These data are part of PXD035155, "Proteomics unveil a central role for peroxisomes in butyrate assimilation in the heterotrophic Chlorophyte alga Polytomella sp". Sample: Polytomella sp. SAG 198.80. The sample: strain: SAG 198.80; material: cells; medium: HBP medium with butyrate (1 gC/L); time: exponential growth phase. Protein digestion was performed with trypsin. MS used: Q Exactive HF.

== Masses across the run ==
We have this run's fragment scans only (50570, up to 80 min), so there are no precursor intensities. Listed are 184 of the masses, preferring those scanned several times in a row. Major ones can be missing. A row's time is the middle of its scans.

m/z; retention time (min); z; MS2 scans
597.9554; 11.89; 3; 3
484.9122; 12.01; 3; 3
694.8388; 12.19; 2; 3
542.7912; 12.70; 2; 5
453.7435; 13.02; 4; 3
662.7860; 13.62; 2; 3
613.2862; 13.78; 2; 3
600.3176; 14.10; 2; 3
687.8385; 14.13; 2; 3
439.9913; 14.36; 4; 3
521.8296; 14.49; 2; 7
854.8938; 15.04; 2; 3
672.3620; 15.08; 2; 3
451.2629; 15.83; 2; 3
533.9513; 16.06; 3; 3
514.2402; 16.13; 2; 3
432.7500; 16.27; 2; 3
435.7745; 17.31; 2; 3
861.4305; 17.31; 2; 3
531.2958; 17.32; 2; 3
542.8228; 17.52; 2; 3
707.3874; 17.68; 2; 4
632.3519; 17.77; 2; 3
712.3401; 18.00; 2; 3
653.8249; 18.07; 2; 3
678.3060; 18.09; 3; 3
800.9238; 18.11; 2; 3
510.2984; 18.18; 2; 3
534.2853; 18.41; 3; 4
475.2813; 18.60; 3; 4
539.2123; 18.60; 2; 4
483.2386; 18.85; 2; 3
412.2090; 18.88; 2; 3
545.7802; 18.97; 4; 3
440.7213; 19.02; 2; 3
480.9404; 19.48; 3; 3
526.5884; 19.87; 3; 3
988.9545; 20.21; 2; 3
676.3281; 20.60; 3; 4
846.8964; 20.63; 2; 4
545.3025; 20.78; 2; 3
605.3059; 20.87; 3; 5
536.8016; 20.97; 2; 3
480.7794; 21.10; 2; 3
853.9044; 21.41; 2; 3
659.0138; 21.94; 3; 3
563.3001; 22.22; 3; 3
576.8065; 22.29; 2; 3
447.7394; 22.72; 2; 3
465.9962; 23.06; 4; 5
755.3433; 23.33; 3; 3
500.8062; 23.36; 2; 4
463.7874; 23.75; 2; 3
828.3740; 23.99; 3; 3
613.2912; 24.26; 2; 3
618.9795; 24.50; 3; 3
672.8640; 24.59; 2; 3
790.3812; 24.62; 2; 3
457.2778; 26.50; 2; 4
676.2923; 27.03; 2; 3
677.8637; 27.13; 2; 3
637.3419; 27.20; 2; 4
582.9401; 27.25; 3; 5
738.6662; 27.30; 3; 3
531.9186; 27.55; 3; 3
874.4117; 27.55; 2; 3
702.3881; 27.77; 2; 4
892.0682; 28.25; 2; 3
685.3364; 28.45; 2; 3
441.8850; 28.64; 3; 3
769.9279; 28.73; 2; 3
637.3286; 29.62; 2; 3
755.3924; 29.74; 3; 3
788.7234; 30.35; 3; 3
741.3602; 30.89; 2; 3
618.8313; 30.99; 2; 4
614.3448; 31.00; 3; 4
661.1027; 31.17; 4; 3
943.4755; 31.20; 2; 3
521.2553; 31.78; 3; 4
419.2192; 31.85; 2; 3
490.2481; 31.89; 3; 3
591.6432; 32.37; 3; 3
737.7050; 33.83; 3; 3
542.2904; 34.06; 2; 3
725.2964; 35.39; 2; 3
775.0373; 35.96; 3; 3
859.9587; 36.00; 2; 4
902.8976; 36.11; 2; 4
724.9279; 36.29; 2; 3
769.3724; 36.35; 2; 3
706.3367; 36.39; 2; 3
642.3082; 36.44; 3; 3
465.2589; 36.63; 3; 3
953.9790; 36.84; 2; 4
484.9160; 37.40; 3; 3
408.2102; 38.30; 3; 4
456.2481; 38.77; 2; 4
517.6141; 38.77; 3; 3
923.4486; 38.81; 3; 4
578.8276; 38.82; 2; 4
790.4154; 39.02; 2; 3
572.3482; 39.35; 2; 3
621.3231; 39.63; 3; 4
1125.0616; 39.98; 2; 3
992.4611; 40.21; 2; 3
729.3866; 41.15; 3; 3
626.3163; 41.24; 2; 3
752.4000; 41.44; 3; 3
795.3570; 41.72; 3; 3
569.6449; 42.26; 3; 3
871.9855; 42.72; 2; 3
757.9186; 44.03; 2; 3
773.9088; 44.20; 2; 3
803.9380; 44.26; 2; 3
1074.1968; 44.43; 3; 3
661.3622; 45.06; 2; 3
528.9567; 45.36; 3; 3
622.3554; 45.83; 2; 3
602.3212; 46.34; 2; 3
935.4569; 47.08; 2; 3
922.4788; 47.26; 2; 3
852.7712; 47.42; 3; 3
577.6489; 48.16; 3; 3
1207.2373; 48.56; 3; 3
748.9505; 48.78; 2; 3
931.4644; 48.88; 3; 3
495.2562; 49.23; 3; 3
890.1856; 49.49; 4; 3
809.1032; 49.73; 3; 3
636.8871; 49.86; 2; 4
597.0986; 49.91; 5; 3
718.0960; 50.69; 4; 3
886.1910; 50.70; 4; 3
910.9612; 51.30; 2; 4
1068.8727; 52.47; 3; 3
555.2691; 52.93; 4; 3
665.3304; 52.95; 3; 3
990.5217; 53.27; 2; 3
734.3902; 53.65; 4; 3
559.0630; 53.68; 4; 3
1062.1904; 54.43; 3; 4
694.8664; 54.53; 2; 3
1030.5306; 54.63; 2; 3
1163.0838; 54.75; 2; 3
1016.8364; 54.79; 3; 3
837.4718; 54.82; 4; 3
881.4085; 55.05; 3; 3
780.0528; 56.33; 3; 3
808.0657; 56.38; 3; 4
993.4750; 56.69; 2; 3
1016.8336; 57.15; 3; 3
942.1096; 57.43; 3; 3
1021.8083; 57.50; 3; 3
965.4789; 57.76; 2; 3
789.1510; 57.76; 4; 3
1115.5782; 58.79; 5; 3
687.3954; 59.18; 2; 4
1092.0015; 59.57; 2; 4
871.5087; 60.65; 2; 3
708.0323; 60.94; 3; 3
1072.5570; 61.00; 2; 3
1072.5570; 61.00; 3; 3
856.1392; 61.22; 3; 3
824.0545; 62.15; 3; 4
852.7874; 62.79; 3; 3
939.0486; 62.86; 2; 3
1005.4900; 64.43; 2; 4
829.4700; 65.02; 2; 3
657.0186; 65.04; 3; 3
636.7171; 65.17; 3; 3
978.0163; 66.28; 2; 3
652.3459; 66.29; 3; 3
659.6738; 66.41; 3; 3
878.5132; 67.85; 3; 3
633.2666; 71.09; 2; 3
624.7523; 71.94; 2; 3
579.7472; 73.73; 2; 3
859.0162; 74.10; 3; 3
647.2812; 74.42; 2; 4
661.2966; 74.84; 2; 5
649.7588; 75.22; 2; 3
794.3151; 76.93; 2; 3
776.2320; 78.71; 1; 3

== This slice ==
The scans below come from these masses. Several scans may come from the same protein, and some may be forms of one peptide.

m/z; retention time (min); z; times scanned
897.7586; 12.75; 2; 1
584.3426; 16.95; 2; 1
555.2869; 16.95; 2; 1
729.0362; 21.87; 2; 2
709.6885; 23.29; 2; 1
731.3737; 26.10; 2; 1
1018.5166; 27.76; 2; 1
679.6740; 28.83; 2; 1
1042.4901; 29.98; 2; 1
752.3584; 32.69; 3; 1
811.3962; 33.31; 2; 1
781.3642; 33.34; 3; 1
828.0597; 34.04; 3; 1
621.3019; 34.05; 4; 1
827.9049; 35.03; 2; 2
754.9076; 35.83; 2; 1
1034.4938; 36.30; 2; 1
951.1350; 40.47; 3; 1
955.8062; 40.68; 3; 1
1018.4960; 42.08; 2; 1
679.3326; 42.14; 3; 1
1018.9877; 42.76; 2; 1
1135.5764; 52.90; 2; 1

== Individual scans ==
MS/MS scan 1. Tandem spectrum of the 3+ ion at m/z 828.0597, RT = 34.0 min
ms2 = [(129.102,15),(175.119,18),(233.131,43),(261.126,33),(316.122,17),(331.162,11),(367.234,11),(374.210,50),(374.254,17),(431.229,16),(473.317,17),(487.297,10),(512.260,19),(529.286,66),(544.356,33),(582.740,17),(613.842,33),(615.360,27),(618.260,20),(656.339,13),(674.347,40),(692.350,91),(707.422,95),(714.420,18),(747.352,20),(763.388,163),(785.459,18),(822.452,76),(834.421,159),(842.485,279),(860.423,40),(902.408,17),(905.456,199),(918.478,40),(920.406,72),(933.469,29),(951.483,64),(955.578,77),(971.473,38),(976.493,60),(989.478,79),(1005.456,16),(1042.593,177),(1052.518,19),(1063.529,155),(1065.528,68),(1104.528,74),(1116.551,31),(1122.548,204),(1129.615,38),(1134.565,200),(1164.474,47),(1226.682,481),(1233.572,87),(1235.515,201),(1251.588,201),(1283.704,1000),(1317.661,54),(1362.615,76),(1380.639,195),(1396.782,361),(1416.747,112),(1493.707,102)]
Top candidate: DKSIMVWEIEEGNEDYAVAKR
Confidence: 90%
From: Guanine nucleotide-binding protein subunit beta-like protein (PPAR00522_LOCUS1000, A0A7S0UK89, Polytomella parva)
Interpreted peaks: y1 175.119; y3 374.254; y4 473.317; y5 544.356; y6 707.422; y7 822.452; y8 951.483; y9 1065.528; y10 1122.548; y11 1251.588; y12 1380.639; y13 1493.707; y13++ 747.352; b3 331.162; b6 674.347; b7 860.423; b8 989.478; b17++ 1005.456; y8-H2O 933.469; y10-H2O 1104.528; y11-H2O 1233.572; y12-H2O 1362.615; b6-H2O 656.339; b8-H2O 971.473; internal SIMV 431.229
Apparently also in the isolation window: APHSPDSEVDEAIASAAAAYPAWR [z=3] - y4 529.286; y5 692.350; y6 763.388; y7 834.421; y8 905.456; b9 920.406; y9 976.493; y10 1063.529; y11 1134.565; b11 1164.474; b12 1235.515

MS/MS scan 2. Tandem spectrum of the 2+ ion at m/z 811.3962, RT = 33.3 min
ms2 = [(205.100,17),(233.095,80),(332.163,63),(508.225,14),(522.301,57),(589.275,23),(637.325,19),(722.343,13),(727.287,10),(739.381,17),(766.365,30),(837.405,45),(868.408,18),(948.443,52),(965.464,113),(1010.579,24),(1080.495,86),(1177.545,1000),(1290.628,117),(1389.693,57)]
Top candidate: TMVIPDQAEDALYR
Confidence: 99%
From: anthranilate synthase (PPAR00522_LOCUS17232, A0A7S0YMU6, Polytomella parva)
Interpreted peaks: y4 522.301; y5 637.325; y6 766.365; y7 837.405; y8 965.464; y9 1080.495; y10 1177.545; y10++ 589.275; y11 1290.628; y12 1389.693; b2 233.095; b3 332.163; y8-NH3 948.443; a2 205.100

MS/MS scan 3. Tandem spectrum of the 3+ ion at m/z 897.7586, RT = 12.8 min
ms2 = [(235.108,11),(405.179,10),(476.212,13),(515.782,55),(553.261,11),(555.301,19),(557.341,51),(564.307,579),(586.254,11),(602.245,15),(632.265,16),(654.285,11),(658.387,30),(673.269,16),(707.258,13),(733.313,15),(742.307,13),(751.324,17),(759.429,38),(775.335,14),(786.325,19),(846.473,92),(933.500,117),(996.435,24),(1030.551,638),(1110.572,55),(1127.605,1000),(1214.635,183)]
Top candidate: YASTASSTASSTSSSTSPPSSTTPAITR
Confidence: 90%
From: anthranilate synthase (PPAR00522_LOCUS17232, A0A7S0YMU6, Polytomella parva)
Interpreted peaks: y5 557.341; y6 658.387; y7 759.429; y8 846.473; y9 933.500; y10 1030.551; y10++ 515.782; y11 1127.605; y11++ 564.307; y12 1214.635; b2 235.108; y11-NH3 1110.572; y11-H2O++ 555.301; b4-H2O 405.179; b5-H2O 476.212; b8-H2O 751.324; b11-H2O 996.435

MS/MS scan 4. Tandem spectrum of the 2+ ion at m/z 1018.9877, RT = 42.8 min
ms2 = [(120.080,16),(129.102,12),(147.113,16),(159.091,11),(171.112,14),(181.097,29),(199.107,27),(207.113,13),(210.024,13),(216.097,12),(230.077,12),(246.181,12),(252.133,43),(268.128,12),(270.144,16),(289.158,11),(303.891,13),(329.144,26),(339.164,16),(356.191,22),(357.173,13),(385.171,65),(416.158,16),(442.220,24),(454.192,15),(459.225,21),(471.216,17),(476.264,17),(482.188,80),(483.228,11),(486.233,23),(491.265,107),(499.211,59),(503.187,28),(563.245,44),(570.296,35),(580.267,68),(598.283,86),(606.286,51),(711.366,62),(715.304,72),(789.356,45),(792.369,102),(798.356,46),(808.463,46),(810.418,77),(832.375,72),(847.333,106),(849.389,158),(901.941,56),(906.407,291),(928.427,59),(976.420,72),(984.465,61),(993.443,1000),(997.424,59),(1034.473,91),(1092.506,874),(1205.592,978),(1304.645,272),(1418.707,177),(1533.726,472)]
Top candidate: FSPTAN(+0.98)NVIVSGGWDNMVK
Confidence: 95%
From: Guanine nucleotide-binding protein subunit beta-like protein (PPAR00522_LOCUS1000, A0A7S0UK89, Polytomella parva)
Interpreted peaks: y1 147.113; y2 246.181; y4 491.265; y5 606.286; y6 792.369; y7 849.389; y8 906.407; y9 993.443; y10 1092.506; y11 1205.592; y12 1304.645; y13 1418.707; y14 1533.726; y17++ 901.941; b8 832.375; y1-H2O 129.102; y9-NH3 976.420; b5-H2O 486.233; b7-H2O 715.304; b9-NH3 928.427; a2 207.113; internal PT-CO 171.112; internal PT-H2O 181.097; internal PT 199.107; internal N(+0.98)N 230.077; internal PTA-H2O 252.133; internal PTA 270.144; internal N(+0.98)NV 329.144; internal SPTA 357.173; internal PTAN(+0.98) 385.171; internal WDN 416.158; internal PTAN(+0.98)N 499.211; internal PTAN(+0.98)NV 598.283; immonium F 120.080; immonium W 159.091

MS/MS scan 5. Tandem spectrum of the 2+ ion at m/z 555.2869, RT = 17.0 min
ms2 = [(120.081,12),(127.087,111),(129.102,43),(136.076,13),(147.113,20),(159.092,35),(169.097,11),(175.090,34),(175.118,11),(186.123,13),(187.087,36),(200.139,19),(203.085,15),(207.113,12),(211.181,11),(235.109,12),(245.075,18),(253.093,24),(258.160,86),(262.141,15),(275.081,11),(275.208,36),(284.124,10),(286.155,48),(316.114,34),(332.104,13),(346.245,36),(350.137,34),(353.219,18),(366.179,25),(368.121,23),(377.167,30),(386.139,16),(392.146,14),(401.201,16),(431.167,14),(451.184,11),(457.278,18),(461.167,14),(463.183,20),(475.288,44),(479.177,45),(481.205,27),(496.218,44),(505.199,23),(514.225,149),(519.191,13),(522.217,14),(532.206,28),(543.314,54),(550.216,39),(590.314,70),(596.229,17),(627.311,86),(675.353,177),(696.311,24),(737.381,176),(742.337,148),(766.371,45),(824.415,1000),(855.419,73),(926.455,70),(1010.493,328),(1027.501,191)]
Top candidate: VWSFDEAKK
Confidence: 99%
From: Guanine nucleotide-binding protein subunit beta-like protein (PPAR00522_LOCUS1000, A0A7S0UK89, Polytomella parva)
Interpreted peaks: y1 147.113; y2 275.208; y3 346.245; y4 475.288; y5 590.314; y6 737.381; y7 824.415; y8 1010.493; b2 286.155; y1-H2O 129.102; y4-H2O 457.278; a2 258.160; internal AK 200.139; internal SF-CO 207.113; internal SF 235.109; internal DE 245.075; internal DEA 316.114; internal SFD 350.137; internal FDE 392.146; internal FDEA 463.183; internal SFDE 479.177; immonium F 120.081; immonium W 159.092
Apparently also in the isolation window: AMGC(+57.02)NVTAIDIHDDK [z=3] - b2 203.085; y2 262.141; y3 377.167; y4 514.225; y5 627.311; y6 742.337; y7 855.419; y8 926.455; y9 1027.501

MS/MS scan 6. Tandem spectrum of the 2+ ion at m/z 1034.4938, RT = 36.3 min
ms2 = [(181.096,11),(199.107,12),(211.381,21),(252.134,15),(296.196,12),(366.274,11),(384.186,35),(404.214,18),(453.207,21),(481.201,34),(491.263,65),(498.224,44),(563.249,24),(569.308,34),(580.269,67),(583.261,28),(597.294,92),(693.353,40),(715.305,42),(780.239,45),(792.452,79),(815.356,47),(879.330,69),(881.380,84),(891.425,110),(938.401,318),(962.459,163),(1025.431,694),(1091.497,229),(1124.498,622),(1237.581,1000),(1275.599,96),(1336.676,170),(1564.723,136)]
Top candidate: FSPTANNVIVSGGW(+31.99)DNMVK
Confidence: 35%
Other contenders: anything else (65%)
From: Guanine nucleotide-binding protein subunit beta-like protein (PPAR00522_LOCUS1000, A0A7S0UK89, Polytomella parva), if the peptide is right
Interpreted peaks: y4 491.263; y7 881.380; y8 938.401; y9 1025.431; y10 1124.498; y11 1237.581; y14 1564.723; b7-NH3 715.305; internal PT-H2O 181.096; internal PT 199.107; internal PTAN 384.186; internal PTANNV 597.294

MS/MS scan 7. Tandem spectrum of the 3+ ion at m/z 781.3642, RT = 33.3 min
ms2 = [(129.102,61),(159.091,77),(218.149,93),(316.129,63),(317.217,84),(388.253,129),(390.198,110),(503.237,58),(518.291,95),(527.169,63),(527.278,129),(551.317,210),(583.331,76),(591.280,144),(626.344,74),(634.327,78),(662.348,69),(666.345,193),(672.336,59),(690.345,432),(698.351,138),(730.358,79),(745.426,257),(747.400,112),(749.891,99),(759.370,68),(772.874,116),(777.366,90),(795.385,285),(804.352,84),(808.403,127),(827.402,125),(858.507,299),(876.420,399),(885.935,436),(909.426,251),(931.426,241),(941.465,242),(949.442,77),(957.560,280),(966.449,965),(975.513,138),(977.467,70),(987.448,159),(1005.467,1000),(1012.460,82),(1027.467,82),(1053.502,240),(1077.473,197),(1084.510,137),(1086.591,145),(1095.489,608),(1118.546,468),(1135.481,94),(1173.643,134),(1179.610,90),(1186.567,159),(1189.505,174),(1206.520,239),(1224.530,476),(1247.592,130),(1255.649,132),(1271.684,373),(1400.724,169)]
Top candidate: DKSIM(+15.99)VWEIEEGNEDYAVAK
Confidence: 99%
From: Guanine nucleotide-binding protein subunit beta-like protein (PPAR00522_LOCUS1000, A0A7S0UK89, Polytomella parva)
Interpreted peaks: y2 218.149; y3 317.217; y4 388.253; y5 551.317; y6 666.345; y7 795.385; y8 909.426; y9 966.449; y10 1095.489; y11 1224.530; b5 591.280; b6 690.345; b7 876.420; b8 1005.467; b8++ 503.237; b9 1118.546; b10 1247.592; y1-H2O 129.102; y10-H2O 1077.473; y11-H2O 1206.520; b5-CH4SO 527.278; b6-CH4SO 626.344; b6-H2O 672.336; b8-CH4SO 941.465; b8-H2O 987.448; a6 662.348; a8 977.467; internal WE 316.129; immonium W 159.091

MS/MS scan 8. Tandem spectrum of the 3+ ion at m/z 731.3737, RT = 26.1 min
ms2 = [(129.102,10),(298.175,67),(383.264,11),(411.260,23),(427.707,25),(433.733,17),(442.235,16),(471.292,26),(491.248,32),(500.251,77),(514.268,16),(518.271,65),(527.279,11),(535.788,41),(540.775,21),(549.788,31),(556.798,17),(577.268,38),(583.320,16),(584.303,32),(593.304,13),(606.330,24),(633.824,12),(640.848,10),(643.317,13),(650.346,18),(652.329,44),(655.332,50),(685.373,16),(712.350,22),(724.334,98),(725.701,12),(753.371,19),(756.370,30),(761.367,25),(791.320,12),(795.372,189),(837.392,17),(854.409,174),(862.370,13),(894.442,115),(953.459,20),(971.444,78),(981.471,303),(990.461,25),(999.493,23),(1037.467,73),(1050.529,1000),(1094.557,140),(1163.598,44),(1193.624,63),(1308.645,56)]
Top candidate: RFVDHTKDVLSVAFSSNNR
Confidence: 90%
From: Guanine nucleotide-binding protein subunit beta-like protein (PPAR00522_LOCUS1000, A0A7S0UK89, Polytomella parva)
Interpreted peaks: y5 577.268; y6 724.334; y7 795.372; y8 894.442; y9 981.471; y10 1094.557; y11 1193.624; y12 1308.645; b4 518.271; b5 655.332; b6 756.370; b8 999.493; b8++ 500.251; b9++ 549.788; b10++ 606.330; b7-H2O++ 433.733; b9-H2O++ 540.775; b11-H2O++ 640.848; p-NH3+++ 725.701

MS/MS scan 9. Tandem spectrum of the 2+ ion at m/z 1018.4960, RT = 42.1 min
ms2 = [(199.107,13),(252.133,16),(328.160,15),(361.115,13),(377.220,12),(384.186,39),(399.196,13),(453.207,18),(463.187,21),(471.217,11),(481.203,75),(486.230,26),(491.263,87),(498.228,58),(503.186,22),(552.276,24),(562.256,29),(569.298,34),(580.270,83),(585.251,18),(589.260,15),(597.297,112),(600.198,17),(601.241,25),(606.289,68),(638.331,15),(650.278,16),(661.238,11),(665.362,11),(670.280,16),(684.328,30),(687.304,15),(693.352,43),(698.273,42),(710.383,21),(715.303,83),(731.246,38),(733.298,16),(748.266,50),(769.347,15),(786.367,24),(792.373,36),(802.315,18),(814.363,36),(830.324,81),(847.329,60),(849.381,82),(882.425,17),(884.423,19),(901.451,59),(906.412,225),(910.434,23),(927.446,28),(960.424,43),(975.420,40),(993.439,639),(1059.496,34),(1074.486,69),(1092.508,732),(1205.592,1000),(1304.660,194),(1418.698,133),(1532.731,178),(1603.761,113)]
Relative to scan 4, this peptide measures about 0.98 Da lighter. The peaks in common include scan 4's y6, y7, y8, y9, y10, y11, y12 and y13. Moved by the same mass, divided by the ion's charge: scan 4's y14 to 1532.731, y17++ to 901.451.
Top candidate: FSPTANNVIVSGGWDNMVK
Confidence: 99%
From: Guanine nucleotide-binding protein subunit beta-like protein (PPAR00522_LOCUS1000, A0A7S0UK89, Polytomella parva)
Interpreted peaks: y3 377.220; y4 491.263; y5 606.289; y6 792.373; y7 849.381; y8 906.412; y9 993.439; y10 1092.508; y11 1205.592; y12 1304.660; y13 1418.698; y14 1532.731; y15 1603.761; y17++ 901.451; y5-NH3 589.260; y9-H2O 975.420; y10-H2O 1074.486; b5-H2O 486.230; b7-NH3 715.303; b8-NH3 814.363; b9-NH3 927.446; internal PT 199.107; internal NNV 328.160; internal DNM 361.115; internal PTAN 384.186; internal ANNV 399.196; internal PTANN 498.228; internal PTANNV 597.297

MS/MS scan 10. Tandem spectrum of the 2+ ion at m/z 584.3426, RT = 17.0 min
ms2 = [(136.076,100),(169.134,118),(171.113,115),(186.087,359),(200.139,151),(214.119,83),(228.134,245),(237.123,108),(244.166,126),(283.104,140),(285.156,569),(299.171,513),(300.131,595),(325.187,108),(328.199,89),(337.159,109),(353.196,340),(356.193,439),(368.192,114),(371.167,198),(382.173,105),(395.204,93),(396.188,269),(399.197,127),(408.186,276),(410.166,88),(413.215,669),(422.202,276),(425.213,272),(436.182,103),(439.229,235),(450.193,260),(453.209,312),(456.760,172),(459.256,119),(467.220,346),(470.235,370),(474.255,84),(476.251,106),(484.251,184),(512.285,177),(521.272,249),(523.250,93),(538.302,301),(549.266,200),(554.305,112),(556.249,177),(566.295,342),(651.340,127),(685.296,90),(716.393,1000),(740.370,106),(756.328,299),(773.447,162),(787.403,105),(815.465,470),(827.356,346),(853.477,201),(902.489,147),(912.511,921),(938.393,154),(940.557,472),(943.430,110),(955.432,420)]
Top candidate: AALPVGTVSGAPK
Confidence: 99%
From: anthranilate synthase (PPAR00522_LOCUS17232, A0A7S0YMU6, Polytomella parva)
Interpreted peaks: y2 244.166; y5 459.256; y8 716.393; y9 815.465; y10 912.511; y10++ 456.760; b10 853.477

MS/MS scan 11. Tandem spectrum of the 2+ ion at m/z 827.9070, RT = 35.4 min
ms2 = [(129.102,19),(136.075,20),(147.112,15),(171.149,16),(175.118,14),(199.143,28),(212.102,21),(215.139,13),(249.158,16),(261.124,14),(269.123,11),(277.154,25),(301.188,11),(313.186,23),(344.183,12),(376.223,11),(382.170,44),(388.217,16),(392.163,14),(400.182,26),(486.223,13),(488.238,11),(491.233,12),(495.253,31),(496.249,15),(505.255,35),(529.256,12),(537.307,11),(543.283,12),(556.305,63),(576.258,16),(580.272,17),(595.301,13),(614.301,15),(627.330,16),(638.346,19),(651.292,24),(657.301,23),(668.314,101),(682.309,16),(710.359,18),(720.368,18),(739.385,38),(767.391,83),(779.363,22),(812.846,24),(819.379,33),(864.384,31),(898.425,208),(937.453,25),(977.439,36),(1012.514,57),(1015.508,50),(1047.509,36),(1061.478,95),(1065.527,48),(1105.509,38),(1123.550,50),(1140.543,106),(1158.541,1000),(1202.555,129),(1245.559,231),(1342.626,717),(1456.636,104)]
Top candidate: VVNPSPYMVYMQAR
Confidence: 99%
From: anthranilate synthase (PPAR00522_LOCUS17232, A0A7S0YMU6, Polytomella parva)
Interpreted peaks: y1 175.118; y4 505.255; y5 668.314; y6 767.391; y7 898.425; y8 1061.478; y9 1158.541; y10 1245.559; y11 1342.626; b2 199.143; b3 313.186; y5-NH3 651.292; a2 171.149; internal NP 212.102; internal PY 261.124; internal PYM 392.163; internal PYMV 491.233; immonium Y 136.075

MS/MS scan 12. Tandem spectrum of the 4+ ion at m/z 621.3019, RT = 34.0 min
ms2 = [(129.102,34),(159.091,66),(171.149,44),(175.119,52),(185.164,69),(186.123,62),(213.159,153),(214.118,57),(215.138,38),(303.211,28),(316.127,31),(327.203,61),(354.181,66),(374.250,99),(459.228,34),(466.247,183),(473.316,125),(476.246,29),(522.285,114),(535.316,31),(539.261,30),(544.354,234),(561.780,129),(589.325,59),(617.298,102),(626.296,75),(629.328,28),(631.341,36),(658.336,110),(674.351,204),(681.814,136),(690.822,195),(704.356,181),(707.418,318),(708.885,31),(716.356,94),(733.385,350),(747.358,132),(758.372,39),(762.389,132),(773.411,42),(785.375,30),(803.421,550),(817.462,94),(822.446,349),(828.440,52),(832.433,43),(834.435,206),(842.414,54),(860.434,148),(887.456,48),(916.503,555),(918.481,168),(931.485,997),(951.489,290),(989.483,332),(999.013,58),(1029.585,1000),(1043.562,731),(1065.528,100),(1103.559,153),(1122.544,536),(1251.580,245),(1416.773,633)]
Same neutral mass as scan 1, in a different charge state and at about the same time. Shared peaks include scan 1's y5, y6, y7, y8, y9, y10, y11 and y13++.
Top candidate: DKSIMVWEIEEGNEDYAVAKR
Confidence: 99%
From: Guanine nucleotide-binding protein subunit beta-like protein (PPAR00522_LOCUS1000, A0A7S0UK89, Polytomella parva)
Interpreted peaks: y1 175.119; y2 303.211; y3 374.250; y4 473.316; y5 544.354; y6 707.418; y7 822.446; y8 951.489; y8++ 476.246; y9 1065.528; y10 1122.544; y10++ 561.780; y11 1251.580; y11++ 626.296; y12++ 690.822; y13++ 747.358; b6 674.351; b7 860.434; b8 989.483; y11-H2O++ 617.298; y12-H2O++ 681.814; b7-H2O 842.414; a7 832.433; immonium W 159.091
Apparently also in the isolation window: NVLLVDDSIVR [z=2] - b2 214.118; b3 327.203; y5 589.325; y6 704.356; y7 803.421; y8 916.503; y9 1029.585

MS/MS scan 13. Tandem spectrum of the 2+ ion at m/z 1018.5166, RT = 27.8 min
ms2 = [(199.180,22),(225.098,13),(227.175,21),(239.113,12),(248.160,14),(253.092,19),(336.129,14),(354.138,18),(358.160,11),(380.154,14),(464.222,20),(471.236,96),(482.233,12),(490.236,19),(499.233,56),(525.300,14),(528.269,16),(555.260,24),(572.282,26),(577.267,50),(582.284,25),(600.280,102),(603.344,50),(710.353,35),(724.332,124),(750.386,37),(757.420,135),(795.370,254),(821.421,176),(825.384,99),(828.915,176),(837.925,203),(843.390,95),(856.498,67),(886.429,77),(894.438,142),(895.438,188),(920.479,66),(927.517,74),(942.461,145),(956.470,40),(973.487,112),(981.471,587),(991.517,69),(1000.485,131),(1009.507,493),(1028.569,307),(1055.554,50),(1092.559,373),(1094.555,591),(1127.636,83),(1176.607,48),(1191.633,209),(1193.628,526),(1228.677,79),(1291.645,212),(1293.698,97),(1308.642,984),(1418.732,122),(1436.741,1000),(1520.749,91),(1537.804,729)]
Compared with scan 8, this peptide measures about 156.08 Da lighter. Shared peaks include that scan's y5, y6, y7, y8, y9, y10, y11 and y12. Moved by the same mass: scan 8's b6 to 600.280 (b5 here).
Top candidate: FVDHTKDVLSVAFSSNNR
Confidence: 99%
From: Guanine nucleotide-binding protein subunit beta-like protein (PPAR00522_LOCUS1000, A0A7S0UK89, Polytomella parva)
Interpreted peaks: y4 490.236; y5 577.267; y6 724.332; y7 795.370; y8 894.438; y9 981.471; y10 1094.555; y11 1193.628; y12 1308.642; y13 1436.741; y14 1537.804; y15++ 837.925; y16++ 895.438; b4 499.233; b5 600.280; b7 843.390; b8 942.461; b9 1055.554; b9++ 528.269; y9-H2O++ 482.233; y11-NH3 1176.607; y13-H2O 1418.732; y14-NH3 1520.749; y15-H2O++ 828.915; y16-H2O++ 886.429; b6-H2O 710.353; b7-H2O 825.384; a4 471.236; a5 572.282; p-H2O++ 1009.507; internal DH-CO 225.098; internal HT 239.113; internal DH 253.092; internal DHT-H2O 336.129; internal DHT 354.138

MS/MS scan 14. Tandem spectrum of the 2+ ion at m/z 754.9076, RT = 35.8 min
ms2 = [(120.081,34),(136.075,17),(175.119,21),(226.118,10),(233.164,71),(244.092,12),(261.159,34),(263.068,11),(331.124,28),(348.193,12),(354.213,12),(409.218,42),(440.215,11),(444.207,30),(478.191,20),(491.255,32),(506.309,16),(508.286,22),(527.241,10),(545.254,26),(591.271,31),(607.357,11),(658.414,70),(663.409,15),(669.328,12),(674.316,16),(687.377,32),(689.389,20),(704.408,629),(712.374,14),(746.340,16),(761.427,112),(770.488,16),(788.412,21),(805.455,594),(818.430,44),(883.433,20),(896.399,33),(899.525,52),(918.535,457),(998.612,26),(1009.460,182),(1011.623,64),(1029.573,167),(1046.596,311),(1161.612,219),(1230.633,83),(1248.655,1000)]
Top candidate: IFSDQLTPVVAYR
Confidence: 99%
From: anthranilate synthase (PPAR00522_LOCUS17232, A0A7S0YMU6, Polytomella parva)
Interpreted peaks: y1 175.119; y3 409.218; y4 508.286; y5 607.357; y6 704.408; y7 805.455; y8 918.535; y9 1046.596; y11 1248.655; b2 261.159; b3 348.193; b5 591.271; y6-NH3 687.377; y9-NH3 1029.573; a2 233.164; internal DQ 244.092; internal SDQ 331.124; internal SDQL 444.207; internal FSDQ 478.191; immonium F 120.081; immonium Y 136.075

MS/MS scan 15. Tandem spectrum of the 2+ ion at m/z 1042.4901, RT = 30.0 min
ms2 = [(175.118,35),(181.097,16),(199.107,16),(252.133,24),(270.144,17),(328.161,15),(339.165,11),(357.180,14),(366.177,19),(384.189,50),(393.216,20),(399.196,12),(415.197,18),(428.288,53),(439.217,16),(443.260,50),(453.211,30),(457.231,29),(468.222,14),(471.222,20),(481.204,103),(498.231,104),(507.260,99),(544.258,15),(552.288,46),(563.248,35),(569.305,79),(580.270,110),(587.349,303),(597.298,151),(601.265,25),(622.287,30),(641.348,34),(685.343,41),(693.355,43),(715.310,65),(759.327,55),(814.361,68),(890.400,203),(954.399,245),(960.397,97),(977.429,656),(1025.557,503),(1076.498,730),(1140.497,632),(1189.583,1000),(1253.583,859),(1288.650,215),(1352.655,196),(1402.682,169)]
Top candidate: FSPTANNVIVSGGW(+31.99)DNM(+15.99)VK
Confidence: 40%
Other contenders: anything else (60%)
From: Guanine nucleotide-binding protein subunit beta-like protein (PPAR00522_LOCUS1000, A0A7S0UK89, Polytomella parva), if the peptide is right
Interpreted peaks: y3 393.216; y4 507.260; y5 622.287; y8 954.399; y10 1140.497; y11 1253.583; y12 1352.655; y4-CH4SO 443.260; y8-CH4SO 890.400; y9-CH4SO 977.429; y10-CH4SO 1076.498; y11-CH4SO 1189.583; y12-CH4SO 1288.650; b4-H2O 415.197; b6-NH3 601.265; b7-NH3 715.310; internal PTA-H2O 252.133; internal PTA 270.144; internal NNV 328.161; internal SPTA 357.180; internal PTAN 384.189; internal ANNV 399.196; internal PTANN 498.231; internal PTANNV 597.298

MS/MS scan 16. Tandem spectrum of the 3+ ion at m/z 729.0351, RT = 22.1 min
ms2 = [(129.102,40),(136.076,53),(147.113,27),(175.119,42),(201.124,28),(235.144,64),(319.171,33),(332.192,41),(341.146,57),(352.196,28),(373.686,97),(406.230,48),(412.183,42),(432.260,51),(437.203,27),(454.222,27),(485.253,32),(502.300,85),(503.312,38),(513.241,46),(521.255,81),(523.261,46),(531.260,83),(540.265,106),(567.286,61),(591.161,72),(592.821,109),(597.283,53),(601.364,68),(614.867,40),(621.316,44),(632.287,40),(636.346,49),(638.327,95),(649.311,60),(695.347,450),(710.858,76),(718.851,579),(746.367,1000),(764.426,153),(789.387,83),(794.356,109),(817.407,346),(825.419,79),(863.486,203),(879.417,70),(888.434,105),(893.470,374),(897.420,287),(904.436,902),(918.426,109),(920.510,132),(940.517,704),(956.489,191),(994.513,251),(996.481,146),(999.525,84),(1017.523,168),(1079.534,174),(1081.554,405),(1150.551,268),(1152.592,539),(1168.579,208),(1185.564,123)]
Top candidate: ATLSGHAGW(+15.99)VTAISAPQDATSK
Confidence: 90%
From: Guanine nucleotide-binding protein subunit beta-like protein (PPAR00522_LOCUS1000, A0A7S0UK89, Polytomella parva)
Interpreted peaks: y1 147.113; y4 406.230; y5 521.255; y6 649.311; y7 746.367; y7++ 373.686; y8 817.407; y9 904.436; y10 1017.523; b6 567.286; b7 638.327; b8 695.347; b9 897.420; b10 996.481; b12 1168.579; y1-H2O 129.102; y6-NH3 632.287; y10-H2O 999.525; b9-H2O 879.417; b11-H2O 1079.534; b11-H2O++ 540.265; b12-H2O 1150.551; internal LS 201.124; internal PQD 341.146; internal APQD 412.183

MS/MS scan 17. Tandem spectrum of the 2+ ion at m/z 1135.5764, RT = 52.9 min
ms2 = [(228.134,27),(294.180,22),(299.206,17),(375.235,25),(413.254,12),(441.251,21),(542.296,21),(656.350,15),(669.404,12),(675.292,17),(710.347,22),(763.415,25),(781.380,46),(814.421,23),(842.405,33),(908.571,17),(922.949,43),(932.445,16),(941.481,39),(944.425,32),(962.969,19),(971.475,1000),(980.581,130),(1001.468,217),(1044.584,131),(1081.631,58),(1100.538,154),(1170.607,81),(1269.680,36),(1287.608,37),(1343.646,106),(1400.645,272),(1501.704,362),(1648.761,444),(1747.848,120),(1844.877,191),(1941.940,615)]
Top candidate: VAGVPPVFTGGWVGYAGYDTVR with an M+2 precursor
Confidence: 99%
From: anthranilate synthase (PPAR00522_LOCUS17232, A0A7S0YMU6, Polytomella parva)
Interpreted peaks: y3 375.235; y6 710.347; y7 781.380; y9 1001.468; y10 1100.538; y12 1343.646; y13 1400.645; y14 1501.704; y15 1648.761; y16 1747.848; y17 1844.877; y17++ 922.949; y18 1941.940; y18++ 971.475; b3 228.134; y18-NH3++ 962.969; internal VPP 294.180; internal PPVF 441.251; internal PPVFT 542.296

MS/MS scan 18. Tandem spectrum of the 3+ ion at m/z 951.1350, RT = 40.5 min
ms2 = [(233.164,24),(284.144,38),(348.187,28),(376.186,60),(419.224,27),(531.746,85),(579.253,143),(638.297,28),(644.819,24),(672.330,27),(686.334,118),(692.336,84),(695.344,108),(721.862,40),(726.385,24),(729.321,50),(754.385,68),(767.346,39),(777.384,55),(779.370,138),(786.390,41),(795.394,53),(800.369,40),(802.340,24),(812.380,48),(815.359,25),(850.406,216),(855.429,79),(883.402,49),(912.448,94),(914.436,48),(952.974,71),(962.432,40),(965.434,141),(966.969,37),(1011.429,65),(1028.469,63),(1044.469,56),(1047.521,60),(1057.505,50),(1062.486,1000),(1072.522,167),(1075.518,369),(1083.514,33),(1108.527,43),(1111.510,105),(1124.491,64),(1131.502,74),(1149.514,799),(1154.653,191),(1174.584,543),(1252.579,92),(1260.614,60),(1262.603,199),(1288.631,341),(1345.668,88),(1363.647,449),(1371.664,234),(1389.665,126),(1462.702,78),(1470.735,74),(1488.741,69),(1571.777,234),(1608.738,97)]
Top candidate: LFDLAGHTGYVNTVTISPDASLC(+57.02)ASGGK
Confidence: 99%
From: Guanine nucleotide-binding protein subunit beta-like protein (PPAR00522_LOCUS1000, A0A7S0UK89, Polytomella parva)
Interpreted peaks: y4 348.187; y5 419.224; y6 579.253; y7 692.336; y8 779.370; y9 850.406; y10 965.434; y11 1062.486; y11++ 531.746; y12 1149.514; y13 1262.603; y14 1363.647; y15 1462.702; b3 376.186; b7 754.385; b8 855.429; b9 912.448; b10 1075.518; b11 1174.584; b12 1288.631; b12++ 644.819; b13 1389.665; b13++ 695.344; b14 1488.741; b15++ 795.394; y11-H2O 1044.469; y12-H2O 1131.502; b10-H2O 1057.505; b13-H2O 1371.664; b13-H2O++ 686.334; b14-H2O 1470.735; b15-H2O 1571.777; b15-H2O++ 786.390; a2 233.164; a10 1047.521

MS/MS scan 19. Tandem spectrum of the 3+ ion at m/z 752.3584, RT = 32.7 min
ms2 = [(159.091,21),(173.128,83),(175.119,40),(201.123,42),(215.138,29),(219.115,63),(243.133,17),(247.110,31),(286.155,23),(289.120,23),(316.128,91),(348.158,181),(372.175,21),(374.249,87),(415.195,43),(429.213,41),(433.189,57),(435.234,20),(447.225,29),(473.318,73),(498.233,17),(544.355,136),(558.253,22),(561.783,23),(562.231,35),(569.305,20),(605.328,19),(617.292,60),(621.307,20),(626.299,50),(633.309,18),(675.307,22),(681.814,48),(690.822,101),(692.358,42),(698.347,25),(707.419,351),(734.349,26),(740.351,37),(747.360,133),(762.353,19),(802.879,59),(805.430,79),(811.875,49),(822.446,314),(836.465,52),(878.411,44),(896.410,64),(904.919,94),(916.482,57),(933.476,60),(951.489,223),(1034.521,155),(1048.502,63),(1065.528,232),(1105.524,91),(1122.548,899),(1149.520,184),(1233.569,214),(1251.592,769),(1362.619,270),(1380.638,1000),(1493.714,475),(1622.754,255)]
Against scan 1, the neutral mass is about 227.10 Da lighter. Shared peaks include scan 1's y7, y8, y9, y10, y11, y12, y13 and y13++. Shifted by that mass: that scan's b7 to 633.309 (b5 here).
Top candidate: SIM(+15.99)VWEIEEGNEDYAVAKR
Confidence: 99%
From: Guanine nucleotide-binding protein subunit beta-like protein (PPAR00522_LOCUS1000, A0A7S0UK89, Polytomella parva)
Interpreted peaks: y1 175.119; y3 374.249; y4 473.318; y5 544.355; y6 707.419; y7 822.446; y8 951.489; y9 1065.528; y10 1122.548; y10++ 561.783; y11 1251.592; y11++ 626.299; y12 1380.638; y12++ 690.822; y13 1493.714; y13++ 747.360; y14 1622.754; y14++ 811.875; y15++ 904.919; b2 201.123; b3 348.158; b4 447.225; b5 633.309; b6 762.353; y8-H2O 933.476; y9-NH3 1048.502; y10-NH3 1105.524; y11-H2O 1233.569; y11-H2O++ 617.292; y12-H2O 1362.619; y12-H2O++ 681.814; y14-H2O++ 802.879; y15-NH3++ 896.410; b4-H2O 429.213; b5-CH4SO 569.305; b6-CH4SO 698.347; a2 173.128; a6 734.349; internal EI-CO 215.138; internal M(+15.99)V-CO 219.115; internal EI 243.133; internal M(+15.99)V 247.110; internal VW 286.155; internal WE 316.128; internal EIE 372.175; internal VWE 415.195; internal M(+15.99)VW 433.189; internal WEIE 558.253; internal M(+15.99)VWE 562.231; immonium W 159.091

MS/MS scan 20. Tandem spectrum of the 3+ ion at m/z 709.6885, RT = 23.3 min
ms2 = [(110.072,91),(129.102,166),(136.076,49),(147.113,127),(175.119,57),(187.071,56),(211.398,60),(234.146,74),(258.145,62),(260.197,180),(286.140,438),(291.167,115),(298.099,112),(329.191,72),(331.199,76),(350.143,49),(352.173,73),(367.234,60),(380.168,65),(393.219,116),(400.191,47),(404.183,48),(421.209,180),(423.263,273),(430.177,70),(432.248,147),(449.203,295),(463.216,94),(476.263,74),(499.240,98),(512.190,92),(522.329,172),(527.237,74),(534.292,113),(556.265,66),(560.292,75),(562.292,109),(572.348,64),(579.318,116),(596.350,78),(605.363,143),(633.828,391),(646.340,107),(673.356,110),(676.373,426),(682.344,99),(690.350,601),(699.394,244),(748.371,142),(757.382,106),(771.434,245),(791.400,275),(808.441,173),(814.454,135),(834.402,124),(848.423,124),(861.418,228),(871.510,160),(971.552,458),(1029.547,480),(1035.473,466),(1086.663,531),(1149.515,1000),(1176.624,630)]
Top candidate: none found

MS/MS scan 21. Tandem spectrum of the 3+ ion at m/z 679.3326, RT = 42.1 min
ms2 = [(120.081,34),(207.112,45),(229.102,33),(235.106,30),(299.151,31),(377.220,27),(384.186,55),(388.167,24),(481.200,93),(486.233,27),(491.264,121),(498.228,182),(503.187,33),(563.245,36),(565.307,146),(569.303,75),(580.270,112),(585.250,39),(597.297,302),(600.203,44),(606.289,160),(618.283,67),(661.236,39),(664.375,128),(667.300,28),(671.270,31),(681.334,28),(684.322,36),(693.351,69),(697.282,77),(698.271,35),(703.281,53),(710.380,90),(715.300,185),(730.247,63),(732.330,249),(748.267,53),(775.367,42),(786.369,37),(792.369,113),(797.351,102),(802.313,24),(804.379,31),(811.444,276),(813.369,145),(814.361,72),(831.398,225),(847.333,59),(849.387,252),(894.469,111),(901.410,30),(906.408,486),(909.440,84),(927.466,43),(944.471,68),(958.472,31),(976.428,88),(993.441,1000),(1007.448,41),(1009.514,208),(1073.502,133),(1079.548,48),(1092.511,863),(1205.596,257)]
Same neutral mass as scan 9, in a different charge state and at about the same time. Recurring here: that scan's y4, y5, y6, y7, y8, y9, y10 and y11.
Top candidate: FSPTANNVIVSGGWDNMVK
Confidence: 99%
From: Guanine nucleotide-binding protein subunit beta-like protein (PPAR00522_LOCUS1000, A0A7S0UK89, Polytomella parva)
Interpreted peaks: y3 377.220; y4 491.264; y5 606.289; y6 792.369; y7 849.387; y8 906.408; y9 993.441; y10 1092.511; y11 1205.596; b2 235.106; b6 618.283; b7 732.330; b8 831.398; b9 944.471; y9-NH3 976.428; b5-H2O 486.233; b7-NH3 715.300; b8-NH3 814.361; b9-NH3 927.466; a2 207.112; internal PTAN 384.186; internal PTANN 498.228; internal PTANNV 597.297; immonium F 120.081
Apparently also in the isolation window: LGLDM(+15.99)FVYQVR [z=2] - y4 565.307; y5 664.375; y6 811.444; y7 958.472; y8 1073.502

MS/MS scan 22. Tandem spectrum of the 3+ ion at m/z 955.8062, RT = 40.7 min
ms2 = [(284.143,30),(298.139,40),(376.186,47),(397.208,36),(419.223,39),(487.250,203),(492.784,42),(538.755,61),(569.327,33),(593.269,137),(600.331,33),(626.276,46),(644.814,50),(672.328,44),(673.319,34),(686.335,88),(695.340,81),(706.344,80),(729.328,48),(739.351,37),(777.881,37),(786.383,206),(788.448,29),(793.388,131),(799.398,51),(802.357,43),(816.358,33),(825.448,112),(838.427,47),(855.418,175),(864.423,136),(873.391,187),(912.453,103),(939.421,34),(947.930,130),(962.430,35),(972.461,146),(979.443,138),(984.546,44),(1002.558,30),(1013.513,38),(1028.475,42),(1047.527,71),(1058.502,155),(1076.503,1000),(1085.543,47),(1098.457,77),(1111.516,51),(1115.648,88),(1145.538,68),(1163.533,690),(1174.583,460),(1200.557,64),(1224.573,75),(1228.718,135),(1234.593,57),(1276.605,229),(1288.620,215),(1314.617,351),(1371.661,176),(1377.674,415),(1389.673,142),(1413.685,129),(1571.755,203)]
Compared with scan 18, the neutral mass is about 14.01 Da heavier. The peaks in common include that scan's b3, b9, b11, b12, b12++, b13, b13++ and y5. Moved by the same mass: scan 18's y6 to 593.269, y7 to 706.344, y8 to 793.388, y9 to 864.423, y10 to 979.443.
Top candidate: LFDLAGHTGYVNTVTISPDASLC(+71.04)ASGGK
Confidence: 70%
Other contenders: anything else (30%)
From: Guanine nucleotide-binding protein subunit beta-like protein (PPAR00522_LOCUS1000, A0A7S0UK89, Polytomella parva), if the peptide is right
Interpreted peaks: y5 419.223; y6 593.269; y7 706.344; y8 793.388; y9 864.423; y10 979.443; y11 1076.503; y11++ 538.755; y12 1163.533; y13 1276.605; y14 1377.674; b3 376.186; b9 912.453; b11 1174.583; b12 1288.620; b12++ 644.814; b13 1389.673; b13++ 695.340; y10-NH3 962.430; y11-H2O 1058.502; y12-H2O 1145.538; y21-H2O++ 1047.527; b13-H2O 1371.661; b13-H2O++ 686.335; b15-H2O 1571.755; b15-H2O++ 786.383

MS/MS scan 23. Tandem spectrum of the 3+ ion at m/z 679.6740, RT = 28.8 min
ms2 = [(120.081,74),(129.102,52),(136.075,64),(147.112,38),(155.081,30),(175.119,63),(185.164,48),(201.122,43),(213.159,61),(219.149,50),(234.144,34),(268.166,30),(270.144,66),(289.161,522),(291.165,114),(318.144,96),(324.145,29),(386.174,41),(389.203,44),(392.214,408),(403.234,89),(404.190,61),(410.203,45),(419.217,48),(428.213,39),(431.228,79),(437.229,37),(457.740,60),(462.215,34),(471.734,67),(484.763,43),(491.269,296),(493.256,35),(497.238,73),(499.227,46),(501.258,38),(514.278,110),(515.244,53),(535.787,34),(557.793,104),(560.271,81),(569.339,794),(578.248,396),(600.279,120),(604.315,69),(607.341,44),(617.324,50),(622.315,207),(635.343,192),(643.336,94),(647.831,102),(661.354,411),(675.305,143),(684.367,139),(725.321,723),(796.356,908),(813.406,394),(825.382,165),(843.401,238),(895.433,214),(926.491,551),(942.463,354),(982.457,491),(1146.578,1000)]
Against scan 13, this peptide measures about 0.98 Da heavier. The peaks in common include scan 13's b4, b5, b7 and b8. Shifted by that mass: that scan's y5 to 578.248, y6 to 725.321, y7 to 796.356, y8 to 895.433, y9 to 982.457.
Top candidate: FVDHTKDVLSVAFSSN(+0.98)NR
Confidence: 95%
From: Guanine nucleotide-binding protein subunit beta-like protein (PPAR00522_LOCUS1000, A0A7S0UK89, Polytomella parva)
Interpreted peaks: y1 175.119; y2 289.161; y3 404.190; y5 578.248; y6 725.321; y7 796.356; y8 895.433; y9 982.457; b4 499.227; b5 600.279; b7 843.401; b8 942.463; b8++ 471.734; y3-H2O 386.174; b7-H2O 825.382; b12-H2O++ 647.831; a2 219.149; internal VL-CO 185.164; internal LS 201.122; internal VL 213.159; immonium F 120.081

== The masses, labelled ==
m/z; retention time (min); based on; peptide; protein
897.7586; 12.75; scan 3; YASTASSTASSTSSSTSPPSSTTPAITR; anthranilate synthase (A0A7S0YMU6)
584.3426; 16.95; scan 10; AALPVGTVSGAPK; anthranilate synthase (A0A7S0YMU6)
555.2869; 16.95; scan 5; VWSFDEAKK; Guanine nucleotide-binding protein subunit beta-like protein (A0A7S0UK89)
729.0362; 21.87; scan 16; ATLSGHAGW(+15.99)VTAISAPQDATSK; Guanine nucleotide-binding protein subunit beta-like protein (A0A7S0UK89)
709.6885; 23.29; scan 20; unknown; -
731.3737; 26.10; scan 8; RFVDHTKDVLSVAFSSNNR; Guanine nucleotide-binding protein subunit beta-like protein (A0A7S0UK89)
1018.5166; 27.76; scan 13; FVDHTKDVLSVAFSSNNR; Guanine nucleotide-binding protein subunit beta-like protein (A0A7S0UK89)
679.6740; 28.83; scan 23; FVDHTKDVLSVAFSSN(+0.98)NR; Guanine nucleotide-binding protein subunit beta-like protein (A0A7S0UK89)
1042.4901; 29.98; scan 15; FSPTANNVIVSGGW(+31.99)DNM(+15.99)VK (only a guess); Guanine nucleotide-binding protein subunit beta-like protein (A0A7S0UK89), if the peptide is right
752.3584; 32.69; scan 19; SIM(+15.99)VWEIEEGNEDYAVAKR; Guanine nucleotide-binding protein subunit beta-like protein (A0A7S0UK89)
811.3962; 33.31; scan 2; TMVIPDQAEDALYR; anthranilate synthase (A0A7S0YMU6)
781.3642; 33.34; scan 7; DKSIM(+15.99)VWEIEEGNEDYAVAK; Guanine nucleotide-binding protein subunit beta-like protein (A0A7S0UK89)
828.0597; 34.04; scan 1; DKSIMVWEIEEGNEDYAVAKR; Guanine nucleotide-binding protein subunit beta-like protein (A0A7S0UK89)
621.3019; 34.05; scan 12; DKSIMVWEIEEGNEDYAVAKR; Guanine nucleotide-binding protein subunit beta-like protein (A0A7S0UK89)
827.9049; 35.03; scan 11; VVNPSPYMVYMQAR; anthranilate synthase (A0A7S0YMU6)
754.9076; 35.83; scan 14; IFSDQLTPVVAYR; anthranilate synthase (A0A7S0YMU6)
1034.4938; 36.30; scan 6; FSPTANNVIVSGGW(+31.99)DNMVK (only a guess); Guanine nucleotide-binding protein subunit beta-like protein (A0A7S0UK89), if the peptide is right
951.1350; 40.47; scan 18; LFDLAGHTGYVNTVTISPDASLC(+57.02)ASGGK; Guanine nucleotide-binding protein subunit beta-like protein (A0A7S0UK89)
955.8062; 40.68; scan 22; LFDLAGHTGYVNTVTISPDASLC(+71.04)ASGGK (uncertain); Guanine nucleotide-binding protein subunit beta-like protein (A0A7S0UK89), if the peptide is right
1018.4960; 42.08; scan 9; FSPTANNVIVSGGWDNMVK; Guanine nucleotide-binding protein subunit beta-like protein (A0A7S0UK89)
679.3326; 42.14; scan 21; FSPTANNVIVSGGWDNMVK; Guanine nucleotide-binding protein subunit beta-like protein (A0A7S0UK89)
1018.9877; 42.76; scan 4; FSPTAN(+0.98)NVIVSGGWDNMVK; Guanine nucleotide-binding protein subunit beta-like protein (A0A7S0UK89)
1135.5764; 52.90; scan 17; VAGVPPVFTGGWVGYAGYDTVR with an M+2 precursor; anthranilate synthase (A0A7S0YMU6)

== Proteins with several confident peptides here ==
- Scans 1, 4, 5, 7, 8, 9, 12, 13, 16, 18, 19, 21 and 23: 9 peptides of Guanine nucleotide-binding protein subunit beta-like protein (PPAR00522_LOCUS1000, A0A7S0UK89, Polytomella parva). These scans cover residues 9-30, 38-58, 101-119 and 159-214 of its 318 residues. Scans 6, 15 and 22 may belong here too.
- Scans 2, 3, 10, 11, 14 and 17: 6 peptides of anthranilate synthase (PPAR00522_LOCUS17232, A0A7S0YMU6, Polytomella parva). These scans cover residues 99-111, 190-211, 365-378, 491-503 and 542-583 of its 628 residues.